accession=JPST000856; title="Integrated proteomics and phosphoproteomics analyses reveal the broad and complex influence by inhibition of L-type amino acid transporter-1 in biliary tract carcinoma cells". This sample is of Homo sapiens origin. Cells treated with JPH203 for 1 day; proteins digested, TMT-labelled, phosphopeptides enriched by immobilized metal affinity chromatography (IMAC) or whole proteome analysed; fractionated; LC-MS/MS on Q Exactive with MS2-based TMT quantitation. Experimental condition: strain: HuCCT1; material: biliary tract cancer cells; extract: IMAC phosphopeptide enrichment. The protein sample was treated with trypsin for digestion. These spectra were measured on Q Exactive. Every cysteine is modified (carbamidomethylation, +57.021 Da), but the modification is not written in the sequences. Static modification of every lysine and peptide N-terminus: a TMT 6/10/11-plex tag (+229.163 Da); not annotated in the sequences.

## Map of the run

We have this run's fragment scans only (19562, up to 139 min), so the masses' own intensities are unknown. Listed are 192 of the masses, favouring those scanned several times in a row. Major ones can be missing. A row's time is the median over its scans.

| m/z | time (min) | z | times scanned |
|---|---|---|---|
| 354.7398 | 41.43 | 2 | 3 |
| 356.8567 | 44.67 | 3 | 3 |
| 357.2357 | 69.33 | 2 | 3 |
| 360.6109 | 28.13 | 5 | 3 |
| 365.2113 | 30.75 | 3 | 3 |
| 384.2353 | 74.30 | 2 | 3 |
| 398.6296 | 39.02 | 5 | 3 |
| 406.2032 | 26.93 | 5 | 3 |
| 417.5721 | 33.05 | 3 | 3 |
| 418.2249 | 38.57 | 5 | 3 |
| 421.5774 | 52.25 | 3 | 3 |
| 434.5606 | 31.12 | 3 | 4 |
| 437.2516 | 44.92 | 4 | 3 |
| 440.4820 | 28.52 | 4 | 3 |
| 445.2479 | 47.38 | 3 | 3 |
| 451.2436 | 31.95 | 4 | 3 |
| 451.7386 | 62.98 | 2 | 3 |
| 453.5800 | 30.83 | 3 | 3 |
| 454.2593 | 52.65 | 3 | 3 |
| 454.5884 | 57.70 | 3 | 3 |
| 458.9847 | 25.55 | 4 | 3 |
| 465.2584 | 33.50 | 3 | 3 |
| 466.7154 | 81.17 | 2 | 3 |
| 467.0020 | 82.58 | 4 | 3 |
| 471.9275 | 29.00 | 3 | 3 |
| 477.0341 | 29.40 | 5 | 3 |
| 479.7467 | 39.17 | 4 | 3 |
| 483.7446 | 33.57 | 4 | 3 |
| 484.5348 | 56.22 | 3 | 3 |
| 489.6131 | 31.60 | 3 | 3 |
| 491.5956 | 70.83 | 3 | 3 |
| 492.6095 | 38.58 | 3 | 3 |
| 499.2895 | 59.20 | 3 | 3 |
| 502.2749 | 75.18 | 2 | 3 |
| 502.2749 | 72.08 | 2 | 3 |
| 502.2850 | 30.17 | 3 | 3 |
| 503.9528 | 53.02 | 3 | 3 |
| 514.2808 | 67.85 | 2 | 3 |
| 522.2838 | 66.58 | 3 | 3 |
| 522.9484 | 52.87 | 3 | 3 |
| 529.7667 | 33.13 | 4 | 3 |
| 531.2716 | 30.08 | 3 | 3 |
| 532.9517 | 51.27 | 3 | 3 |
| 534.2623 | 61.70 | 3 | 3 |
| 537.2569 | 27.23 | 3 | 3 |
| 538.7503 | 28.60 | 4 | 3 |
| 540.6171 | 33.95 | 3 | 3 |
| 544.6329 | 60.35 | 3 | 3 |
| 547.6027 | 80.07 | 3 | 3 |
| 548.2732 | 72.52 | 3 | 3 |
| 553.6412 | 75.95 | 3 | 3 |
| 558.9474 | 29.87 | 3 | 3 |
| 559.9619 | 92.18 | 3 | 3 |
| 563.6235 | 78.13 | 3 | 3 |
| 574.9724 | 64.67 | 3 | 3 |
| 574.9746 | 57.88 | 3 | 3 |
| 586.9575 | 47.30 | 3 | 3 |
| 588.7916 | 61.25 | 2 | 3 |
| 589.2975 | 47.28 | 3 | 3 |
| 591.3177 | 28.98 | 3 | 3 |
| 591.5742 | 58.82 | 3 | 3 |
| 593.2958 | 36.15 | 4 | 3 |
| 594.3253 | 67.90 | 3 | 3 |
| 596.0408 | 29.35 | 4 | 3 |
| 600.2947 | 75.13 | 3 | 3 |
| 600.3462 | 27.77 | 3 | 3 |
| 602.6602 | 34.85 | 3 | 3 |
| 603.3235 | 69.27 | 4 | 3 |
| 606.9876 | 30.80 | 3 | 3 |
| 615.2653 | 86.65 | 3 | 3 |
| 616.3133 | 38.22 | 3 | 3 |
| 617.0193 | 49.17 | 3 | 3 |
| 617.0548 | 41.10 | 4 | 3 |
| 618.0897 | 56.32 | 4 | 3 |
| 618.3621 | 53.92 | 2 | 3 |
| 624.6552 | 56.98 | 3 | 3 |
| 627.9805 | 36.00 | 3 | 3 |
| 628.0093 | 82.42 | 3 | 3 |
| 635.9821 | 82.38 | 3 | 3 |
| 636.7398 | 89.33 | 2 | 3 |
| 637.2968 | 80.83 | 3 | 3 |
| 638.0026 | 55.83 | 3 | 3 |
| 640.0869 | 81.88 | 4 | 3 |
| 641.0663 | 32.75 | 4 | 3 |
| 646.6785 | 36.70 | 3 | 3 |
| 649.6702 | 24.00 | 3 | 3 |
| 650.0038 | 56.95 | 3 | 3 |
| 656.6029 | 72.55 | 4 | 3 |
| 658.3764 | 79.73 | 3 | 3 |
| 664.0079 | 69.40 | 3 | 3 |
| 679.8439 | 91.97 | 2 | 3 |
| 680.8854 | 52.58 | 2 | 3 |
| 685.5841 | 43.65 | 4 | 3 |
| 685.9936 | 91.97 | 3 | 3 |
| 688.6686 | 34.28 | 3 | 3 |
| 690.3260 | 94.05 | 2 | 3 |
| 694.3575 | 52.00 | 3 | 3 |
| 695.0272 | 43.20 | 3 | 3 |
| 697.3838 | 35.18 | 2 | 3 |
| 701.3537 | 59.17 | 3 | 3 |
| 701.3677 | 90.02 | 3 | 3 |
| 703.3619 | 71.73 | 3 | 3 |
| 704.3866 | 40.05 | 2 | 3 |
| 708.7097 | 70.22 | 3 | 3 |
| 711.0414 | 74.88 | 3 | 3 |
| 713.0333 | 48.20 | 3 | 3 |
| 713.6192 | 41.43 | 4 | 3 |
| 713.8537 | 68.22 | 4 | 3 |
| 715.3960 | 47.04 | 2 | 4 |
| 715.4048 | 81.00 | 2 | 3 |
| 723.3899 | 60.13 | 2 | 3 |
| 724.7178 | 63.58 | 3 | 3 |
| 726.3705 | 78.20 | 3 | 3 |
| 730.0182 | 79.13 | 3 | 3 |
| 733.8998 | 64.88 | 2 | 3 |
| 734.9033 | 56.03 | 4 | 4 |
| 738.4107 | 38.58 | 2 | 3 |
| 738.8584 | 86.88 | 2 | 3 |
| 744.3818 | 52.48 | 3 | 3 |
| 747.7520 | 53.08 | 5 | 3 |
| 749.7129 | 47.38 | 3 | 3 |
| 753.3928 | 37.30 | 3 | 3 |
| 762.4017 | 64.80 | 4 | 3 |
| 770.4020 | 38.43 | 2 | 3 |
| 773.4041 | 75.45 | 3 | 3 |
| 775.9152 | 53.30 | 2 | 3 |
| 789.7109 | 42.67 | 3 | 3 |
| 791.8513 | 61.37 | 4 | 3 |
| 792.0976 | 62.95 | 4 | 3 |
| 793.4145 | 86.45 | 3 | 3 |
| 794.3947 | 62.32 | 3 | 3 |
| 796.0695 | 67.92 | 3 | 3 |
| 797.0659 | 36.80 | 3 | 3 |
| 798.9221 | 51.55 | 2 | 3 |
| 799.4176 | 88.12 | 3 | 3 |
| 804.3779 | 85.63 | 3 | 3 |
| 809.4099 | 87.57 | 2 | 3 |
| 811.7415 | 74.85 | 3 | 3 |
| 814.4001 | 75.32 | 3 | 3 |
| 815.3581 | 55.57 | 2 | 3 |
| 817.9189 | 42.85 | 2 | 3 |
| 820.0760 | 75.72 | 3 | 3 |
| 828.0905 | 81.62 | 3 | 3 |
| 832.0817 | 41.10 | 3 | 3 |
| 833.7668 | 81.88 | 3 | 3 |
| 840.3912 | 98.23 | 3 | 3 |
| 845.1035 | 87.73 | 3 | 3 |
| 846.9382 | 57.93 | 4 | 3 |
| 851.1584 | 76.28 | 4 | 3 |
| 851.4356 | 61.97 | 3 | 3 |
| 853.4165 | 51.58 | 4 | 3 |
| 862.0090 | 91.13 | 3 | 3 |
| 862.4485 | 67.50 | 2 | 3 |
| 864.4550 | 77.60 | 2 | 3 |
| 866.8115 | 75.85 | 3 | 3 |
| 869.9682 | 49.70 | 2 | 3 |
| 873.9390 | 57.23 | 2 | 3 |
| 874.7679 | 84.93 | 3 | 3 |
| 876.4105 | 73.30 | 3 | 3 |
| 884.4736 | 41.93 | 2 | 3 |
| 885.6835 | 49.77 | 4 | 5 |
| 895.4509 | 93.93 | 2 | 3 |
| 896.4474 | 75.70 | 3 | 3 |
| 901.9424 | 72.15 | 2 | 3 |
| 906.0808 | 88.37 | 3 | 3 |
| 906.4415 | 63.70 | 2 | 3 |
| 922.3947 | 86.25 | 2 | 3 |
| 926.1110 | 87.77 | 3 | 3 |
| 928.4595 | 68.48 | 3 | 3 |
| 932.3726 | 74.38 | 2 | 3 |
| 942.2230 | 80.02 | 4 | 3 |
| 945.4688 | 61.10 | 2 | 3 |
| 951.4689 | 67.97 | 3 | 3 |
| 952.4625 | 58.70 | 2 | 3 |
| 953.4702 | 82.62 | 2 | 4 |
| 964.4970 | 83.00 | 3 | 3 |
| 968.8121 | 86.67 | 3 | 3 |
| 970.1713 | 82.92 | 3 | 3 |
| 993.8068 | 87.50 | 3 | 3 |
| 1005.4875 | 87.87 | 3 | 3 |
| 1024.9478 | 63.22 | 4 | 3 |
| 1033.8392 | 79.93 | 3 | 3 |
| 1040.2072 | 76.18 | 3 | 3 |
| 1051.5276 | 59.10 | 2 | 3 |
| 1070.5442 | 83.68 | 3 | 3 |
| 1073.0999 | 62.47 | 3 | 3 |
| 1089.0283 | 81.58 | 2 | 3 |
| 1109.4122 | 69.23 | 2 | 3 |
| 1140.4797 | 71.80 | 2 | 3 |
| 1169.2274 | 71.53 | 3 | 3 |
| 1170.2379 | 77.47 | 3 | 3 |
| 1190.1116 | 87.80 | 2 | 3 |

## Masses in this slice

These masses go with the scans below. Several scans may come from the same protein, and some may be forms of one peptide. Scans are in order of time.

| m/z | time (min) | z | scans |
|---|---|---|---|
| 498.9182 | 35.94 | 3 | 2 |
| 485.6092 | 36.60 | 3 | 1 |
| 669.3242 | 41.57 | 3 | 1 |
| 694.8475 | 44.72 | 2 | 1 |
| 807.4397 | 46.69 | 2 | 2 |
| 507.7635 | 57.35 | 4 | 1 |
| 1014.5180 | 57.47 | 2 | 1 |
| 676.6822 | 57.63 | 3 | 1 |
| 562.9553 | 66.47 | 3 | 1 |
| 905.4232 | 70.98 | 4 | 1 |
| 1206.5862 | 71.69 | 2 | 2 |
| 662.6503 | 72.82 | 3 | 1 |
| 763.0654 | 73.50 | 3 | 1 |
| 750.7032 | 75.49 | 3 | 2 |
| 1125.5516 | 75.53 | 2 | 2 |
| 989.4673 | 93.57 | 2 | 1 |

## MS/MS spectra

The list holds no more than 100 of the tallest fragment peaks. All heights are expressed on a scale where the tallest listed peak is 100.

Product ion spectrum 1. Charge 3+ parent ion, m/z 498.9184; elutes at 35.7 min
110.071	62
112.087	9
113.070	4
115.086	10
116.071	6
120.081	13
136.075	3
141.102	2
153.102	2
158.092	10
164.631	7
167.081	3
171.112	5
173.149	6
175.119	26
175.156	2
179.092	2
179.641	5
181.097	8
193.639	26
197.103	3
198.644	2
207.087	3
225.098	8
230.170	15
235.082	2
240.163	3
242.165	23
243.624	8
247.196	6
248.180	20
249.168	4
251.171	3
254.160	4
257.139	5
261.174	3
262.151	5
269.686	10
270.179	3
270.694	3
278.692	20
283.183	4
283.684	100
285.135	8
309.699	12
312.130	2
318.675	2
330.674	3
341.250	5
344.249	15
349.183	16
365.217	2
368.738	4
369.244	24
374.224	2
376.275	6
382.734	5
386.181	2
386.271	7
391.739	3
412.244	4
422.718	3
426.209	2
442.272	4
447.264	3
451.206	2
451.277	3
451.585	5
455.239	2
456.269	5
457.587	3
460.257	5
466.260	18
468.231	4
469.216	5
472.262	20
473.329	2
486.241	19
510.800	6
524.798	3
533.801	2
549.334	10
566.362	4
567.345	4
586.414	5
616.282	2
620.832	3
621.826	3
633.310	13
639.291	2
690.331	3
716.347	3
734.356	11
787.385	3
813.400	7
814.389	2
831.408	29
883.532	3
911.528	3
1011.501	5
Peak labels:
175.119,y1
262.151,y2
349.183,y3
486.241,y4
243.624,y4++
633.310,y5
734.356,y6
831.408,y7
386.271,b1
193.639,b1++
242.165,b2++
158.092,y1-NH3
468.231,y4-H2O
469.216,y4-NH3
616.282,y5-NH3
716.347,y6-H2O
813.400,y7-H2O
814.389,y7-NH3
1011.501,y9-H3PO4
566.362,b3-H3PO4
283.684,b3-H3PO4++
382.734,b5-H3PO4++
422.718,b5-H2O++
911.528,b6-H3PO4
456.269,b6-H3PO4++
524.798,b7-H3PO4++
466.260,precursor-H3PO4+++
197.103,int(HS-CO)
207.087,int(HS-H2O)
225.098,int(HS)
257.139,int(FH-CO)
285.135,int(FH)
312.130,int(HSS)
386.181,int(TFH)
110.071,imm H
112.087,imm R-NH3
120.081,imm F
230.170,whole tag
Best candidate: RPT(ph)PTFHSSR
Confidence: 99%
Competing matches: none close
Protein: Microtubule-actin cross-linking factor 1, isoforms 1/2/3/4/5 (MACF1, Q9UPN3)

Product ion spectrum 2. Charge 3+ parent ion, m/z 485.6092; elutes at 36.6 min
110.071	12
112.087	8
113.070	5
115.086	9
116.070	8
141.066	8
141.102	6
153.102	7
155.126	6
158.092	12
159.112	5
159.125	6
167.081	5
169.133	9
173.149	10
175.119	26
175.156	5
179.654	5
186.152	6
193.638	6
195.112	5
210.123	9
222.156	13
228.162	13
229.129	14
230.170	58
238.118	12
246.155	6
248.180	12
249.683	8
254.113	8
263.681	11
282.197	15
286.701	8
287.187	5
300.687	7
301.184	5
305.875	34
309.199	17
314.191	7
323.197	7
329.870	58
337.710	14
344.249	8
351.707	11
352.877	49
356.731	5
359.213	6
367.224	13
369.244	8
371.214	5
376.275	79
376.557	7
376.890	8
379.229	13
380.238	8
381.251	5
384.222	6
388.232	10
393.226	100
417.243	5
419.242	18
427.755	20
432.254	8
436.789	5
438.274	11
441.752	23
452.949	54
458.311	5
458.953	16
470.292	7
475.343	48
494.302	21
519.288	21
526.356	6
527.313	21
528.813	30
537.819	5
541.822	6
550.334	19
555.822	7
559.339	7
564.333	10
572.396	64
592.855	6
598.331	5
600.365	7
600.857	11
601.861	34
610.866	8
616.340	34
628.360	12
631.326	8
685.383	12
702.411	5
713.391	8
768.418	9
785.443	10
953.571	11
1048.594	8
Peak labels:
376.275,y1
475.343,y2
572.396,y3
286.701,y3++
193.638,b1++
323.197,b4++
702.411,b5
351.707,b5++
356.731,y5-H3PO4++
470.292,b2-NH3
527.313,b3-NH3
628.360,b4-NH3
314.191,b4-H2O++
685.383,b5-NH3
785.443,b6-H3PO4
393.226,b6-H3PO4++
441.752,b7-H3PO4++
452.949,precursor-H3PO4+++
112.087,imm R-NH3
230.170,whole tag
Best candidate: RTGTGT(ph)PVK
Confidence: 99%
Competing matches: none close
Protein: Zinc finger protein 644 (ZNF644, Q9H582)

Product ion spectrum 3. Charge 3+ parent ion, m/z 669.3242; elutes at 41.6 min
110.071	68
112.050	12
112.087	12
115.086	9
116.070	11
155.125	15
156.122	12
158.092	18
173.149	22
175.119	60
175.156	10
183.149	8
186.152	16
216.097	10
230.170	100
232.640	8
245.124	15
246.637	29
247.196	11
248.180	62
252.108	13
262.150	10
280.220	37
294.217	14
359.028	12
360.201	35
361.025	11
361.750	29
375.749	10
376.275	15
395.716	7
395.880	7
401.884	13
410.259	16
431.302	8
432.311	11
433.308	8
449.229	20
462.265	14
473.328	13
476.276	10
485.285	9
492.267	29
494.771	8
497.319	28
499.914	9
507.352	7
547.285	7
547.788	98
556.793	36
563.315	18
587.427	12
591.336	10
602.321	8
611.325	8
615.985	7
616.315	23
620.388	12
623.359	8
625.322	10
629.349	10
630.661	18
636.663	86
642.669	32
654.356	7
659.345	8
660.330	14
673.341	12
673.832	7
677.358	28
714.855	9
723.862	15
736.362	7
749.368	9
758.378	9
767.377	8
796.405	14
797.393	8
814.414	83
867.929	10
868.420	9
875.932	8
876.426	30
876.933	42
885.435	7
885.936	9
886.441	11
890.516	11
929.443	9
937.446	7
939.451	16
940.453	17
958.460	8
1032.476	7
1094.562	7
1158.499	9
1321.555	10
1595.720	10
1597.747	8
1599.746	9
Peak labels:
175.119,y1
262.150,y2
462.265,y4
563.315,y5
677.358,y6
814.414,y7
929.443,y8
587.427,b1
294.217,b1++
375.749,b2++
158.092,y1-NH3
245.124,y2-NH3
659.345,y6-H2O
660.330,y6-NH3
796.405,y7-H2O
797.393,y7-NH3
1158.499,y10-H3PO4
1321.555,y11-H3PO4
410.259,b3-H3PO4++
1094.562,b5-H3PO4
547.788,b5-H3PO4++
616.315,b6-H3PO4++
673.341,b7-H3PO4++
723.862,b8-H3PO4++
767.377,b9-H3PO4++
636.663,precursor-H3PO4+++
110.071,imm H
112.087,imm R-NH3
230.170,whole tag
Best candidate: KYS(ph)CDHNTSLSR
Confidence: 99%
Competing matches: none close
Protein: Microtubule-actin cross-linking factor 1, isoforms 1/2/3/4/5 (MACF1, Q9UPN3)

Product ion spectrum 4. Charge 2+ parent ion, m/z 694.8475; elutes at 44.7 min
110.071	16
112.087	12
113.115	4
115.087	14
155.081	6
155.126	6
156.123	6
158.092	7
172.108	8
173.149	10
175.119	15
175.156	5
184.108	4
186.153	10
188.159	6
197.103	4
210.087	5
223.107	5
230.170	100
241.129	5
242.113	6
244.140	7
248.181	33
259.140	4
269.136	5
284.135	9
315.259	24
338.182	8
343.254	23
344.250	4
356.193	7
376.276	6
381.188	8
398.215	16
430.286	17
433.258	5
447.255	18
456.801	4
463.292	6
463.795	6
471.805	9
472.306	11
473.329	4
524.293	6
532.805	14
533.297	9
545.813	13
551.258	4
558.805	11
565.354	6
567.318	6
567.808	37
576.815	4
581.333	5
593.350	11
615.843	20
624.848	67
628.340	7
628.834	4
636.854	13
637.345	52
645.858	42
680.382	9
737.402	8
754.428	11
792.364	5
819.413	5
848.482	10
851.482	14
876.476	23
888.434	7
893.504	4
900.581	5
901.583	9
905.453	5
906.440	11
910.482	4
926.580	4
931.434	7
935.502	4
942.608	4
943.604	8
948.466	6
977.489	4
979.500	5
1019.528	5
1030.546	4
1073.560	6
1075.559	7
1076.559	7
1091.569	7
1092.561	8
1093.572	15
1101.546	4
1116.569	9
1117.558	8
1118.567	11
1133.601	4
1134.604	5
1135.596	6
Peak labels:
175.119,y1
343.254,b1
430.286,b2
593.350,b3
680.382,b4
737.402,b5
893.504,b6
447.255,b6++
524.293,b8++
158.092,y1-NH3
244.140,y2-H3PO4
398.215,y4-H3PO4
948.466,y9-H3PO4
876.476,b6-NH3
1030.546,b8-NH3
558.805,b9-H3PO4++
315.259,a1
565.354,a3
645.858,precursor-H3PO4++
112.087,imm R-NH3
230.170,whole tag
Best candidate: LSYSGRPGS(ph)R
Confidence: 99%
Competing matches: none close
Protein: PDZ and LIM domain protein 2 (PDLIM2, Q96JY6)

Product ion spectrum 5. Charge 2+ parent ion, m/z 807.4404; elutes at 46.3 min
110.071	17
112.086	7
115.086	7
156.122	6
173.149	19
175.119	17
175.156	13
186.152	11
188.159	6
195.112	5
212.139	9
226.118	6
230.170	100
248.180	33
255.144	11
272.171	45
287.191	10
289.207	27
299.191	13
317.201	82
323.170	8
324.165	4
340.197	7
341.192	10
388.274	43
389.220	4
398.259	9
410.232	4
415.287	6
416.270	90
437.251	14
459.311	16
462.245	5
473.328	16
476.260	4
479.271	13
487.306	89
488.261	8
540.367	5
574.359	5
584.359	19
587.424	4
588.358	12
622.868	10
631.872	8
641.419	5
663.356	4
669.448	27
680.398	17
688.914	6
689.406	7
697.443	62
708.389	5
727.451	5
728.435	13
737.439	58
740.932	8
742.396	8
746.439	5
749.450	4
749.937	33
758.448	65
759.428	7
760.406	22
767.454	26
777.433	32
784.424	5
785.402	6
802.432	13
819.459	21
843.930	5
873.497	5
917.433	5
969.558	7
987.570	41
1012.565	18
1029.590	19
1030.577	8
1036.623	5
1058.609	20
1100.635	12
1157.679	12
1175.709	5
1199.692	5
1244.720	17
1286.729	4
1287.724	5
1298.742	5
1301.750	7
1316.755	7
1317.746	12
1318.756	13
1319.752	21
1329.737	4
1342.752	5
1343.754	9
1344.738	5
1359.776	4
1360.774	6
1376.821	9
Peak labels:
175.119,y1
272.171,y2
917.433,y7
317.201,b1
416.270,b2
487.306,b3
584.359,b4
697.443,b5
1175.709,b9
588.358,b9++
255.144,y2-NH3
341.192,y3-H3PO4
819.459,y7-H3PO4
410.232,y7-H3PO4++
1029.590,y9-H3PO4
1100.635,y10-H3PO4
1199.692,y11-H3PO4
398.259,b2-H2O
1244.720,b10-H3PO4
622.868,b10-H3PO4++
289.207,a1
388.274,a2
459.311,a3
669.448,a5
758.448,precursor-H3PO4++
195.112,int(PP)
226.118,int(PQ)
323.170,int(PPQ)
479.271,int(PPQR)
689.406,int(PLPPQR)
112.086,imm R-NH3
230.170,whole tag
Best candidate: SVAPLPPQRS(ph)PR
Confidence: 99%
Competing matches: none close
Protein: Rhotekin (RTKN, Q9BST9)

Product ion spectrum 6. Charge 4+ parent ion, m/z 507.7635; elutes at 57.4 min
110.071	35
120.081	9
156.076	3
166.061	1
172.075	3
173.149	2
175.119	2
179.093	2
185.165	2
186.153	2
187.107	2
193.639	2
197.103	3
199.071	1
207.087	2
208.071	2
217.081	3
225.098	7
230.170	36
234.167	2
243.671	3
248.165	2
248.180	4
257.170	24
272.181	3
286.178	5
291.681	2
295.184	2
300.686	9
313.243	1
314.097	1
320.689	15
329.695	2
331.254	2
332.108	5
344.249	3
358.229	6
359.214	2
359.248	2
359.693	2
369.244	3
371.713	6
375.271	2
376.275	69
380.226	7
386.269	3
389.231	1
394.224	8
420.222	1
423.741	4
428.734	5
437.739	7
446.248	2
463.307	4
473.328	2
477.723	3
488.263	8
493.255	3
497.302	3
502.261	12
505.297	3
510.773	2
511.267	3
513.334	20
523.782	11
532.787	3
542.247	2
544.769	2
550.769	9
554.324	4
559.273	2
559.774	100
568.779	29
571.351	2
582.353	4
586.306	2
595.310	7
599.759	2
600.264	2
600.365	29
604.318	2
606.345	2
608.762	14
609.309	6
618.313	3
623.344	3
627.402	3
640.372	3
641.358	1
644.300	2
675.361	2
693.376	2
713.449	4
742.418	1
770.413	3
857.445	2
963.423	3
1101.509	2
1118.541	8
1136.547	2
Peak labels:
376.275,y1
513.334,y2
257.170,y2++
600.365,y3
300.686,y3++
713.449,y4
386.269,b1
193.639,b1++
571.351,b3
286.178,b3++
608.762,b8++
359.248,y1-NH3
582.353,y3-H2O
291.681,y3-H2O++
497.302,b2-NH3
554.324,b3-NH3
640.372,b4-H3PO4
320.689,b4-H3PO4++
394.224,b5-H3PO4++
437.739,b6-H3PO4++
477.723,b6-H2O++
502.261,b7-H3PO4++
542.247,b7-H2O++
1118.541,b8-H3PO4
559.774,b8-H3PO4++
599.759,b8-H2O++
609.309,b9-H3PO4++
197.103,int(SH-CO)
199.071,int(SE-H2O)
207.087,int(SH-H2O)
217.081,int(SE)
225.098,int(SH)
314.097,int(SED-H2O)
332.108,int(SED)
110.071,imm H
120.081,imm F
230.170,whole tag
600.264,b8-H2O++ M+1
Best candidate: RQGS(ph)FSEDVISHK
Confidence: 95%
Competing matches: none close
Protein: Microtubule-actin cross-linking factor 1, isoforms 1/2/3/4/5 (MACF1, Q9UPN3)

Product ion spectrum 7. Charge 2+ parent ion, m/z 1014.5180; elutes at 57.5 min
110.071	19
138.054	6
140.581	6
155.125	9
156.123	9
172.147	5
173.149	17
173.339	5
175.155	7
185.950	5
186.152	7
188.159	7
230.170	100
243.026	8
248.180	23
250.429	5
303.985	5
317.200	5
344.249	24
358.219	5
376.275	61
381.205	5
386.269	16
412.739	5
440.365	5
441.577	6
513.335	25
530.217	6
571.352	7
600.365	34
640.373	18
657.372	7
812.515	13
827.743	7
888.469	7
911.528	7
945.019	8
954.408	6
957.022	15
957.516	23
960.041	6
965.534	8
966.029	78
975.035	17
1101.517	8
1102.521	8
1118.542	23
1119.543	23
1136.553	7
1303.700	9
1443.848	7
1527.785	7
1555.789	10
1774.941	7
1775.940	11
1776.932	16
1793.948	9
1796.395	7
Same neutral mass as scan 6, at another charge and at about the same time. Shared peaks include scan 6's b1, b3, y1, y2 and y3.
Peak labels:
376.275,y1
513.335,y2
600.365,y3
812.515,y5
386.269,b1
571.352,b3
640.373,b4-H3PO4
1118.542,b8-H3PO4
965.534,precursor-H3PO4++
110.071,imm H
230.170,whole tag
1119.543,b8-H3PO4 M+1
Best candidate: RQGS(ph)FSEDVISHK
Confidence: 60%
Competing matches: RQGSFS(ph)EDVISHK [35%]
Same sequence; the site is what is uncertain.
Protein: Microtubule-actin cross-linking factor 1, isoforms 1/2/3/4/5 (MACF1, Q9UPN3)

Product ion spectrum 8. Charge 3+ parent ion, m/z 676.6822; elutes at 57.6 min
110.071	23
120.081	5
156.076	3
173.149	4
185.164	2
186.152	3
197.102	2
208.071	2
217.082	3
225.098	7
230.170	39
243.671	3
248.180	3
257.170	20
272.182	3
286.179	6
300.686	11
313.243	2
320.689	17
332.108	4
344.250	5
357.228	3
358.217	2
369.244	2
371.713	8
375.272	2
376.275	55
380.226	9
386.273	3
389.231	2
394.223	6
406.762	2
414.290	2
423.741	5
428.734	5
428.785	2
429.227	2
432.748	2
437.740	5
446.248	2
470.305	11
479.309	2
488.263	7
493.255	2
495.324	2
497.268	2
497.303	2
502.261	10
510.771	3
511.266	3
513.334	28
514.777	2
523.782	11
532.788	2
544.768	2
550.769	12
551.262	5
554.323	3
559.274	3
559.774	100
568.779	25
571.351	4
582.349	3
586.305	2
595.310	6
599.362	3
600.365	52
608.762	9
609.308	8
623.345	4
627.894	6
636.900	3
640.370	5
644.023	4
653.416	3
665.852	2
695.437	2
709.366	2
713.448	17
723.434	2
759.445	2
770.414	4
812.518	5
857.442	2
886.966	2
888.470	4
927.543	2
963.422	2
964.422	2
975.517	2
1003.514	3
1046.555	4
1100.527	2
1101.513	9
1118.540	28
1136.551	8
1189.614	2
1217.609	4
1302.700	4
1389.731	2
The same neutral mass as scan 6, at another charge and at about the same time. Recurring here: that scan's b3++, b8++, y1, y2, y2++, y3, y3++ and y4.
Peak labels:
376.275,y1
513.334,y2
257.170,y2++
600.365,y3
300.686,y3++
713.448,y4
357.228,y4++
812.518,y5
406.762,y5++
927.543,y6
386.273,b1
571.351,b3
286.179,b3++
608.762,b8++
495.324,y2-H2O
582.349,y3-H2O
695.437,y4-H2O
497.303,b2-NH3
554.323,b3-NH3
640.370,b4-H3PO4
320.689,b4-H3PO4++
394.223,b5-H3PO4++
437.740,b6-H3PO4++
1003.514,b7-H3PO4
502.261,b7-H3PO4++
1118.540,b8-H3PO4
559.774,b8-H3PO4++
1217.609,b9-H3PO4
609.308,b9-H3PO4++
665.852,b10-H3PO4++
709.366,b11-H3PO4++
644.023,precursor-H3PO4+++
197.102,int(SH-CO)
217.082,int(SE)
225.098,int(SH)
332.108,int(SED)
110.071,imm H
120.081,imm F
230.170,whole tag
Best candidate: RQGS(ph)FSEDVISHK
Confidence: 99%
Competing matches: none close
Protein: Microtubule-actin cross-linking factor 1, isoforms 1/2/3/4/5 (MACF1, Q9UPN3)

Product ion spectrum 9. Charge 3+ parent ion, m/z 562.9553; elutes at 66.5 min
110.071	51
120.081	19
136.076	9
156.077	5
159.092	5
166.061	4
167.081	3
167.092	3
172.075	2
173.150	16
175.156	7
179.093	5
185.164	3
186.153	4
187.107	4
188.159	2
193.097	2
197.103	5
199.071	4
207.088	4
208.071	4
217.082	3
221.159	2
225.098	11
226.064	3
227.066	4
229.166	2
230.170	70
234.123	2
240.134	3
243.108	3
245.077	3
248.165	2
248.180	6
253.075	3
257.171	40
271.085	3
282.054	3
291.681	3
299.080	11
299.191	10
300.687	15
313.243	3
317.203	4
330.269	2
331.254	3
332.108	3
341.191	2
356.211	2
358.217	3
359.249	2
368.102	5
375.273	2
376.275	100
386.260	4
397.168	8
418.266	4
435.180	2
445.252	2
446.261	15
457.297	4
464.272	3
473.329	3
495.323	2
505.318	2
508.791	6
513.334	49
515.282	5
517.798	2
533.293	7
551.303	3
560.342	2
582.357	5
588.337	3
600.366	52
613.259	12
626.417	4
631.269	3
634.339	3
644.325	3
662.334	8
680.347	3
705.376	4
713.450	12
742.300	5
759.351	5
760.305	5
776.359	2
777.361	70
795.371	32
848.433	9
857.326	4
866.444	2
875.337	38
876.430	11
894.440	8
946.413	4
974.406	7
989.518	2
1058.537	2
Against scan 8, the neutral mass is about 341.18 Da lighter. The peaks in common include that scan's y1, y2, y2++, y3, y3++ and y4.
Peak labels:
376.275,y1
513.334,y2
257.171,y2++
600.366,y3
300.687,y3++
713.450,y4
464.272,y6++
397.168,b1
631.269,b3
760.305,b4
875.337,b5
974.406,b6
359.249,y1-NH3
495.323,y2-H2O
582.357,y3-H2O
291.681,y3-H2O++
446.261,b2-H3PO4
533.293,b3-H3PO4
613.259,b3-H2O
662.334,b4-H3PO4
742.300,b4-H2O
777.361,b5-H3PO4
857.326,b5-H2O
876.430,b6-H3PO4
989.518,b7-H3PO4
946.413,a6
197.103,int(SH-CO)
199.071,int(SE-H2O)
207.088,int(SH-H2O)
217.082,int(SE)
225.098,int(SH)
227.066,int(ED-H2O)
245.077,int(ED)
332.108,int(SED)
110.071,imm H
120.081,imm F
230.170,whole tag
Best candidate: S(ph)FSEDVISHK
Confidence: 98%
Competing matches: none close
Protein: Microtubule-actin cross-linking factor 1, isoforms 1/2/3/4/5 (MACF1, Q9UPN3) (or a close relative)

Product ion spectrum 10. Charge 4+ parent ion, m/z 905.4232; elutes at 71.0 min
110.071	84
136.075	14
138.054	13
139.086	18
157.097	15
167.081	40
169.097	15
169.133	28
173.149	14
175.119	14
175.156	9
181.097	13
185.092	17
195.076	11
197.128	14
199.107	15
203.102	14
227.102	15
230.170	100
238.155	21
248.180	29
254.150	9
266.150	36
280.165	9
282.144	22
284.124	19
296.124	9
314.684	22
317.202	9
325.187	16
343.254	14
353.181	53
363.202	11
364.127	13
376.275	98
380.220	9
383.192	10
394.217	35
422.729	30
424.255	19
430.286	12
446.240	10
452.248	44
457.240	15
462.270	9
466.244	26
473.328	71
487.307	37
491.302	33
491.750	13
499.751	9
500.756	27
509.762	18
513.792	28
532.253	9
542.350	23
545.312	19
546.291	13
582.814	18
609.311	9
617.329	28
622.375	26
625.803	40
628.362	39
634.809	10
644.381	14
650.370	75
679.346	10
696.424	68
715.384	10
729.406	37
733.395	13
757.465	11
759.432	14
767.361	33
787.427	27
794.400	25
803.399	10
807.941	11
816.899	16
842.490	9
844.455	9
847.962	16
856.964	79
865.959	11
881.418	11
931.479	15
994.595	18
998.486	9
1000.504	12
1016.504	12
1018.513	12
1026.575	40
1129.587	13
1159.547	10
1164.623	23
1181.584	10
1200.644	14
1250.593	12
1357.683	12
Peak labels:
376.275,y1
491.302,y2
628.362,y3
314.684,y3++
729.406,y4
842.490,y5
1026.575,y7
513.792,y7++
1200.644,y9
317.202,b1
430.286,b2
487.307,b3
650.370,b4
787.427,b5
394.217,b5++
844.455,b6
422.729,b6++
931.479,b7
466.244,b7++
1018.513,b8
509.762,b8++
1181.584,b9
733.395,y12-H3PO4++
457.240,b7-H2O++
1000.504,b8-H2O
500.756,b8-H2O++
1250.593,b10-H3PO4
625.803,b10-H3PO4++
767.361,b13-H3PO4++
816.899,b14-H3PO4++
881.418,b15-H3PO4++
622.375,a4
759.432,a5
157.097,int(GV)
167.081,int(SP-H2O)
169.133,int(PV-CO)
185.092,int(SP)
197.128,int(PV)
199.107,int(PE-CO)
227.102,int(PE)
284.124,int(PEG)
364.127,int(PVS(ph))
383.192,int(PEGV)
110.071,imm H
136.075,imm Y
230.170,whole tag
Best candidate: SLGYHGSSYS(ph)PEGVEPVS(ph)PVSSPSLTHDK
Confidence: 85%
Competing matches: SLGYHGSSYS(ph)PEGVEPVSPVSS(ph)PSLTHDK [10%]
Same sequence; the site is what is uncertain.
Protein: Nuclear receptor corepressor 2 (NCOR2, Q9Y618)

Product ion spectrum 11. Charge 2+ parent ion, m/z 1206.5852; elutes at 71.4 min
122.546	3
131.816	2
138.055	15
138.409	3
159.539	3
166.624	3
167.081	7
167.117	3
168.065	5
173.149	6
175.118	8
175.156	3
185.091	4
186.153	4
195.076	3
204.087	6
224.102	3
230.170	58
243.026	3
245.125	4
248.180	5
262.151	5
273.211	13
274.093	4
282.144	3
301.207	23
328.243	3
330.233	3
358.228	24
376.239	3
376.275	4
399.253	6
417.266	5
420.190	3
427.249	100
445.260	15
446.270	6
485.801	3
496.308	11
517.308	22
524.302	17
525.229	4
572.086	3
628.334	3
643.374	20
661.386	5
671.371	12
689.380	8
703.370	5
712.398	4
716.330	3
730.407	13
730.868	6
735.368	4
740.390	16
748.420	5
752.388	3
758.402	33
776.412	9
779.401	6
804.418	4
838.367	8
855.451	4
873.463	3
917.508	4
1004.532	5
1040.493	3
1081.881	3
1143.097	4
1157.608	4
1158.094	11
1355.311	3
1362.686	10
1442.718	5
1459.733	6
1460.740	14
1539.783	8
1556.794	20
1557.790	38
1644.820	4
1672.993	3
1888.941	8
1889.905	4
Peak labels:
175.118,y1
262.151,y2
446.270,y4
517.308,y5
703.370,y7
804.418,y8
917.508,y9
1004.532,y10
1362.686,y14
1459.733,y15
1556.794,y16
301.207,b1
358.228,b2
525.229,b3
245.125,y2-NH3
628.334,y6-H2O
1442.718,y15-NH3
427.249,b3-H3PO4
524.302,b4-H3PO4
671.371,b5-H3PO4
758.402,b6-H3PO4
838.367,b6-H2O
855.451,b7-H3PO4
273.211,a1
330.233,a2
1157.608,precursor-H3PO4++
167.081,int(SP-H2O)
185.091,int(SP)
282.144,int(SPP)
230.170,whole tag
Best candidate: AGS(ph)PFSPPPSSSSLTGEAAISR
Confidence: 85%
Competing matches: AGSPFS(ph)PPPSSSSLTGEAAISR [10%]
Same sequence; the site is what is uncertain.
Protein: PDZ and LIM domain protein 2 (PDLIM2, Q96JY6)

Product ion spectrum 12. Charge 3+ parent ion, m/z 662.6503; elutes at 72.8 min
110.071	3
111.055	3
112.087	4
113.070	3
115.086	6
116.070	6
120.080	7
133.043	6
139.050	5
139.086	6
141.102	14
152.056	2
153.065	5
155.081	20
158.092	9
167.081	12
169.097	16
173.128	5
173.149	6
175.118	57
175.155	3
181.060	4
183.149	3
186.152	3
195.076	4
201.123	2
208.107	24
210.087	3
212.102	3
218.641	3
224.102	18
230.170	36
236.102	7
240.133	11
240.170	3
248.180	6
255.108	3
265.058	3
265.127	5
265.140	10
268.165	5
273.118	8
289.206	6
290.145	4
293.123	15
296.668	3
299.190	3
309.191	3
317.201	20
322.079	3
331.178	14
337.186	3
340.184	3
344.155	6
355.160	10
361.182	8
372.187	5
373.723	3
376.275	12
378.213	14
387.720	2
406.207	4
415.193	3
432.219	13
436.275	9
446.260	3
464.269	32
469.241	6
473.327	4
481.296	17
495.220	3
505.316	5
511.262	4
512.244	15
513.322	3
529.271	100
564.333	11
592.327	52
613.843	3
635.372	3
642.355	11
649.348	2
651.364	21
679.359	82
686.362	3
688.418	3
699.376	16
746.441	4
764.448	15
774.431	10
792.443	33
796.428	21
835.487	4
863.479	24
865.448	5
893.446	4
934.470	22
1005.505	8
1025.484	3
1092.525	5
Peak labels:
175.118,y1
290.145,y2
361.182,y3
432.219,y4
529.271,y5
265.140,y5++
642.355,y6
699.376,y7
796.428,y8
317.201,b1
464.269,b2
592.327,b3
679.359,b4
792.443,b5
863.479,b6
158.092,y1-NH3
273.118,y2-NH3
344.155,y3-NH3
415.193,y4-NH3
511.262,y5-H2O
512.244,y5-NH3
865.448,y9-H3PO4
1025.484,y10-H3PO4
446.260,b2-H2O
774.431,b5-H2O
1005.505,b7-H2O
1092.525,b8-H3PO4
289.206,a1
436.275,a2
564.333,a3
651.364,a4
764.448,a5
835.487,a6
141.102,int(PA-CO)
155.081,int(PG)
169.097,int(PA)
173.128,int(SL-CO)
201.123,int(SL)
240.133,int(PAA)
265.058,int(S(ph)P)
268.165,int(PGL)
322.079,int(S(ph)PG)
355.160,int(PAAD)
112.087,imm R-NH3
120.080,imm F
133.043,imm C(cam)
230.170,whole tag
Best candidate: SFQSLACS(ph)PGLPAADR
Confidence: 99%
Competing matches: none close
Protein: PDZ and LIM domain protein 2 (PDLIM2, Q96JY6)

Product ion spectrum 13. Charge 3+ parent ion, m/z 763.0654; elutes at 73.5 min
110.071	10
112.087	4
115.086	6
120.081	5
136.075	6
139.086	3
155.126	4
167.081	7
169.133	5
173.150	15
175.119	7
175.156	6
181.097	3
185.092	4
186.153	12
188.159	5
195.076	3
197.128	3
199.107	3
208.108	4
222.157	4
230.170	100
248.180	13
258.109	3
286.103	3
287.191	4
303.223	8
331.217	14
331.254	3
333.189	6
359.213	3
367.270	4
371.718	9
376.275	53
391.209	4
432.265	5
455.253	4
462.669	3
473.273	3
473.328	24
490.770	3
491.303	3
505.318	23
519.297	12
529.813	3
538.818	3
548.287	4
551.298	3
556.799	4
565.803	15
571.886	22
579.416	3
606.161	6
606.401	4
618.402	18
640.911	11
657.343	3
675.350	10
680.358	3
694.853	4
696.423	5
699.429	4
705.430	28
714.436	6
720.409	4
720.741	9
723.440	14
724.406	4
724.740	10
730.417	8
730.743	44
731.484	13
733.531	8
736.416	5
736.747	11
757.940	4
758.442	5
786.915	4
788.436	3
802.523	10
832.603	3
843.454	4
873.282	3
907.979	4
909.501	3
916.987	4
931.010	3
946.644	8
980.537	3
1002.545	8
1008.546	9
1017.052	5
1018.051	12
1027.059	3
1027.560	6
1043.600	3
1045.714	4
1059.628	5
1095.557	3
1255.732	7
Peak labels:
376.275,y1
505.318,y2
618.402,y3
731.484,y4
802.523,y5
1059.628,y7
757.940,y11++
331.217,b1
432.265,b2
519.297,b3
675.350,b5-H3PO4
788.436,b6-H3PO4
565.803,b9-H3PO4++
303.223,a1
491.303,a3
730.417,precursor-H3PO4+++
112.087,imm R-NH3
230.170,whole tag
758.442,y11++ M+1
Best candidate: TTSSS(ph)LRADQEALLEK
Confidence: 45%
Competing matches: TTSS(ph)SLRADQEALLEK [40%]; anything else [15%]
Same sequence; the site is what is uncertain.
Protein: Equilibrative nucleoside transporter 3 (SLC29A3, Q9BZD2)

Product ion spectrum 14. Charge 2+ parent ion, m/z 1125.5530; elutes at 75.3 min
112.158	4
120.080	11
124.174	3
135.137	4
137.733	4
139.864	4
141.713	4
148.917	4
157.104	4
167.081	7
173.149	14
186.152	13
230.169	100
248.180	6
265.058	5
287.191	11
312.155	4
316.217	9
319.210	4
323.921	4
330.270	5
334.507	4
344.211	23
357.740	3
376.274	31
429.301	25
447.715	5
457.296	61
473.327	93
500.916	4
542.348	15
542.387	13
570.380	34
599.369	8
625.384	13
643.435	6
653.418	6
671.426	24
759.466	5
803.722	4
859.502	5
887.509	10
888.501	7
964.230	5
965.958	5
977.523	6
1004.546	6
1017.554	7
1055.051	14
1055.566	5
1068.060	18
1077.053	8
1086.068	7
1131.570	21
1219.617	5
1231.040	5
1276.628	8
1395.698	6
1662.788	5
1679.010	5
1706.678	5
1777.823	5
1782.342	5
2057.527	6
Peak labels:
376.274,y1
473.327,y2
287.191,b1
344.211,b2
457.296,b3
570.380,b4
671.426,b5
887.509,b7
1131.570,b9
542.348,y3-H3PO4
653.418,b5-H2O
316.217,a2
429.301,a3
542.387,a4
643.435,a5
859.502,a7
265.058,int(S(ph)P)
120.080,imm F
230.169,whole tag
Best candidate: GGLLTSEEDSGFSTS(ph)PK
Confidence: 95%
Competing matches: none close
Protein: Zinc finger protein 148 (ZNF148, Q9UQR1)

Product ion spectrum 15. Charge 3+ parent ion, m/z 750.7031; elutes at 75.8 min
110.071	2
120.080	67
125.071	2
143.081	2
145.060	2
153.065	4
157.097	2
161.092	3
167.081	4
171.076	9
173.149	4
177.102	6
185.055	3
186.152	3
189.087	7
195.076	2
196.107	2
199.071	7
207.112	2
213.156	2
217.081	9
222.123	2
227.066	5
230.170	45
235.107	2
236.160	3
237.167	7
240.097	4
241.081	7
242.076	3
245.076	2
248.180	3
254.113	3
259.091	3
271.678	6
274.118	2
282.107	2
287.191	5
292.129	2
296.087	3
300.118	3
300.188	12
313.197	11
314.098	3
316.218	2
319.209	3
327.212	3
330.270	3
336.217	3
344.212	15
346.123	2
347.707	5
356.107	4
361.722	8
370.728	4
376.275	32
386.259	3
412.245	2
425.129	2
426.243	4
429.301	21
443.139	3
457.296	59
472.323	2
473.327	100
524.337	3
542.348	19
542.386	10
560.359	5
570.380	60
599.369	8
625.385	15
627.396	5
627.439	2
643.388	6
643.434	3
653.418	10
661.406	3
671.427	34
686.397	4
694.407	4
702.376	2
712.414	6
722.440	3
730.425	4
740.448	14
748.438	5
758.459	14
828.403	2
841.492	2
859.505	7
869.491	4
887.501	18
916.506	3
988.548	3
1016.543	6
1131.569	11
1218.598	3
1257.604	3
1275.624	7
Same neutral mass as scan 14, in a different charge state. A modification may sit on another residue here, which would move the fragments between the two sites. Shared peaks include that scan's b2, b3, b4, b5, b7, b9, y1 and y2.
Peak labels:
376.275,y1
473.327,y2
237.167,y2++
560.359,y3
661.406,y4
828.403,y5
287.191,b1
344.212,b2
457.296,b3
570.380,b4
671.427,b5
758.459,b6
887.501,b7
1016.543,b8
1131.569,b9
1218.598,b10
1275.624,b11
542.348,y3-H2O
271.678,y3-H2O++
730.425,y5-H3PO4
653.418,b5-H2O
740.448,b6-H2O
869.491,b7-H2O
1257.604,b11-H2O
316.218,a2
429.301,a3
542.386,a4
643.434,a5
859.505,a7
988.548,a8
145.060,int(SG)
161.092,int(TS-CO)
171.076,int(TS-H2O)
189.087,int(TS)
199.071,int(SE-H2O)
217.081,int(SE)
227.066,int(ED-H2O)
241.081,int(EE-H2O)
245.076,int(ED)
259.091,int(EE)
274.118,int(SGF-H2O)
292.129,int(SGF)
346.123,int(SEE)
120.080,imm F
230.170,whole tag
Best candidate: GGLLTSEEDSGFS(ph)TSPK
Confidence: 55%
Competing matches: GGLLTSEEDSGFSTS(ph)PK [35%]; GGLLTSEEDSGFST(ph)SPK [5%]
Same sequence; the site is what is uncertain.
Protein: Zinc finger protein 148 (ZNF148, Q9UQR1)

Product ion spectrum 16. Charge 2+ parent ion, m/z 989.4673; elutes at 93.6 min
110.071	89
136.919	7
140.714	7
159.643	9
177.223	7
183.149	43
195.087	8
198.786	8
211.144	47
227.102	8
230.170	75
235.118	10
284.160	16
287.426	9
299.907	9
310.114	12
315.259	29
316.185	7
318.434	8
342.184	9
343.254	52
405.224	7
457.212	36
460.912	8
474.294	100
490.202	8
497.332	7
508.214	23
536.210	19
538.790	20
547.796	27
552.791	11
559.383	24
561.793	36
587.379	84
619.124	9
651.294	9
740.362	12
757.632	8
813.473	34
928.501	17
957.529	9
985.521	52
Peak labels: none
Best candidate: not identified

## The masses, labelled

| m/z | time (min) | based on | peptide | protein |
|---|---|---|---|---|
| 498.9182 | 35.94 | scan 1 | RPT(ph)PTFHSSR | MACF1 |
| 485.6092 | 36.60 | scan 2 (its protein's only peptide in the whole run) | RTGTGT(ph)PVK | ZNF644 (rests on one peptide) |
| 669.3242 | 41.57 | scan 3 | KYS(ph)CDHNTSLSR | MACF1 |
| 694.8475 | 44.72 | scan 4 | LSYSGRPGS(ph)R | PDLIM2 |
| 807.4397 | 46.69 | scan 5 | SVAPLPPQRS(ph)PR | RTKN |
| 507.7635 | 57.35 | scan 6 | RQGS(ph)FSEDVISHK | MACF1 |
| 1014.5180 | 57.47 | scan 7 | RQGS(ph)FSEDVISHK (site uncertain) | MACF1 |
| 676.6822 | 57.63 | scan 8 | RQGS(ph)FSEDVISHK | MACF1 |
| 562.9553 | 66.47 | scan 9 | S(ph)FSEDVISHK | MACF1 (or a close relative) |
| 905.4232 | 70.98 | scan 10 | SLGYHGSSYS(ph)PEGVEPVS(ph)PVSSPSLTHDK (site uncertain) | NCOR2 |
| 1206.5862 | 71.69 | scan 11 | AGS(ph)PFSPPPSSSSLTGEAAISR (site uncertain) | PDLIM2 |
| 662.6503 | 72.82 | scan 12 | SFQSLACS(ph)PGLPAADR | PDLIM2 |
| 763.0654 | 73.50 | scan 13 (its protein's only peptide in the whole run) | TTSSS(ph)LRADQEALLEK (site uncertain) | SLC29A3 (rests on one peptide) |
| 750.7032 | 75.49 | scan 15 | GGLLTSEEDSGFS(ph)TSPK (site uncertain) | ZNF148 |
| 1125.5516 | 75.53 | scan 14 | GGLLTSEEDSGFSTS(ph)PK | ZNF148 |
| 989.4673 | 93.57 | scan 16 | unknown | - |

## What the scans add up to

- Scans 1, 3, 6, 7, 8 and 9: 4 peptides of Microtubule-actin cross-linking factor 1, isoforms 1/2/3/4/5 (MACF1, Q9UPN3). These scans cover residues 812-823, 3924-3936 and 7271-7280 of its 7388 residues. 1 of the peptides could also come from a close relative.
- Scans 4, 11 and 12: 3 peptides of PDZ and LIM domain protein 2 (PDLIM2, Q96JY6). These scans cover residues 132-179 of its 352 residues.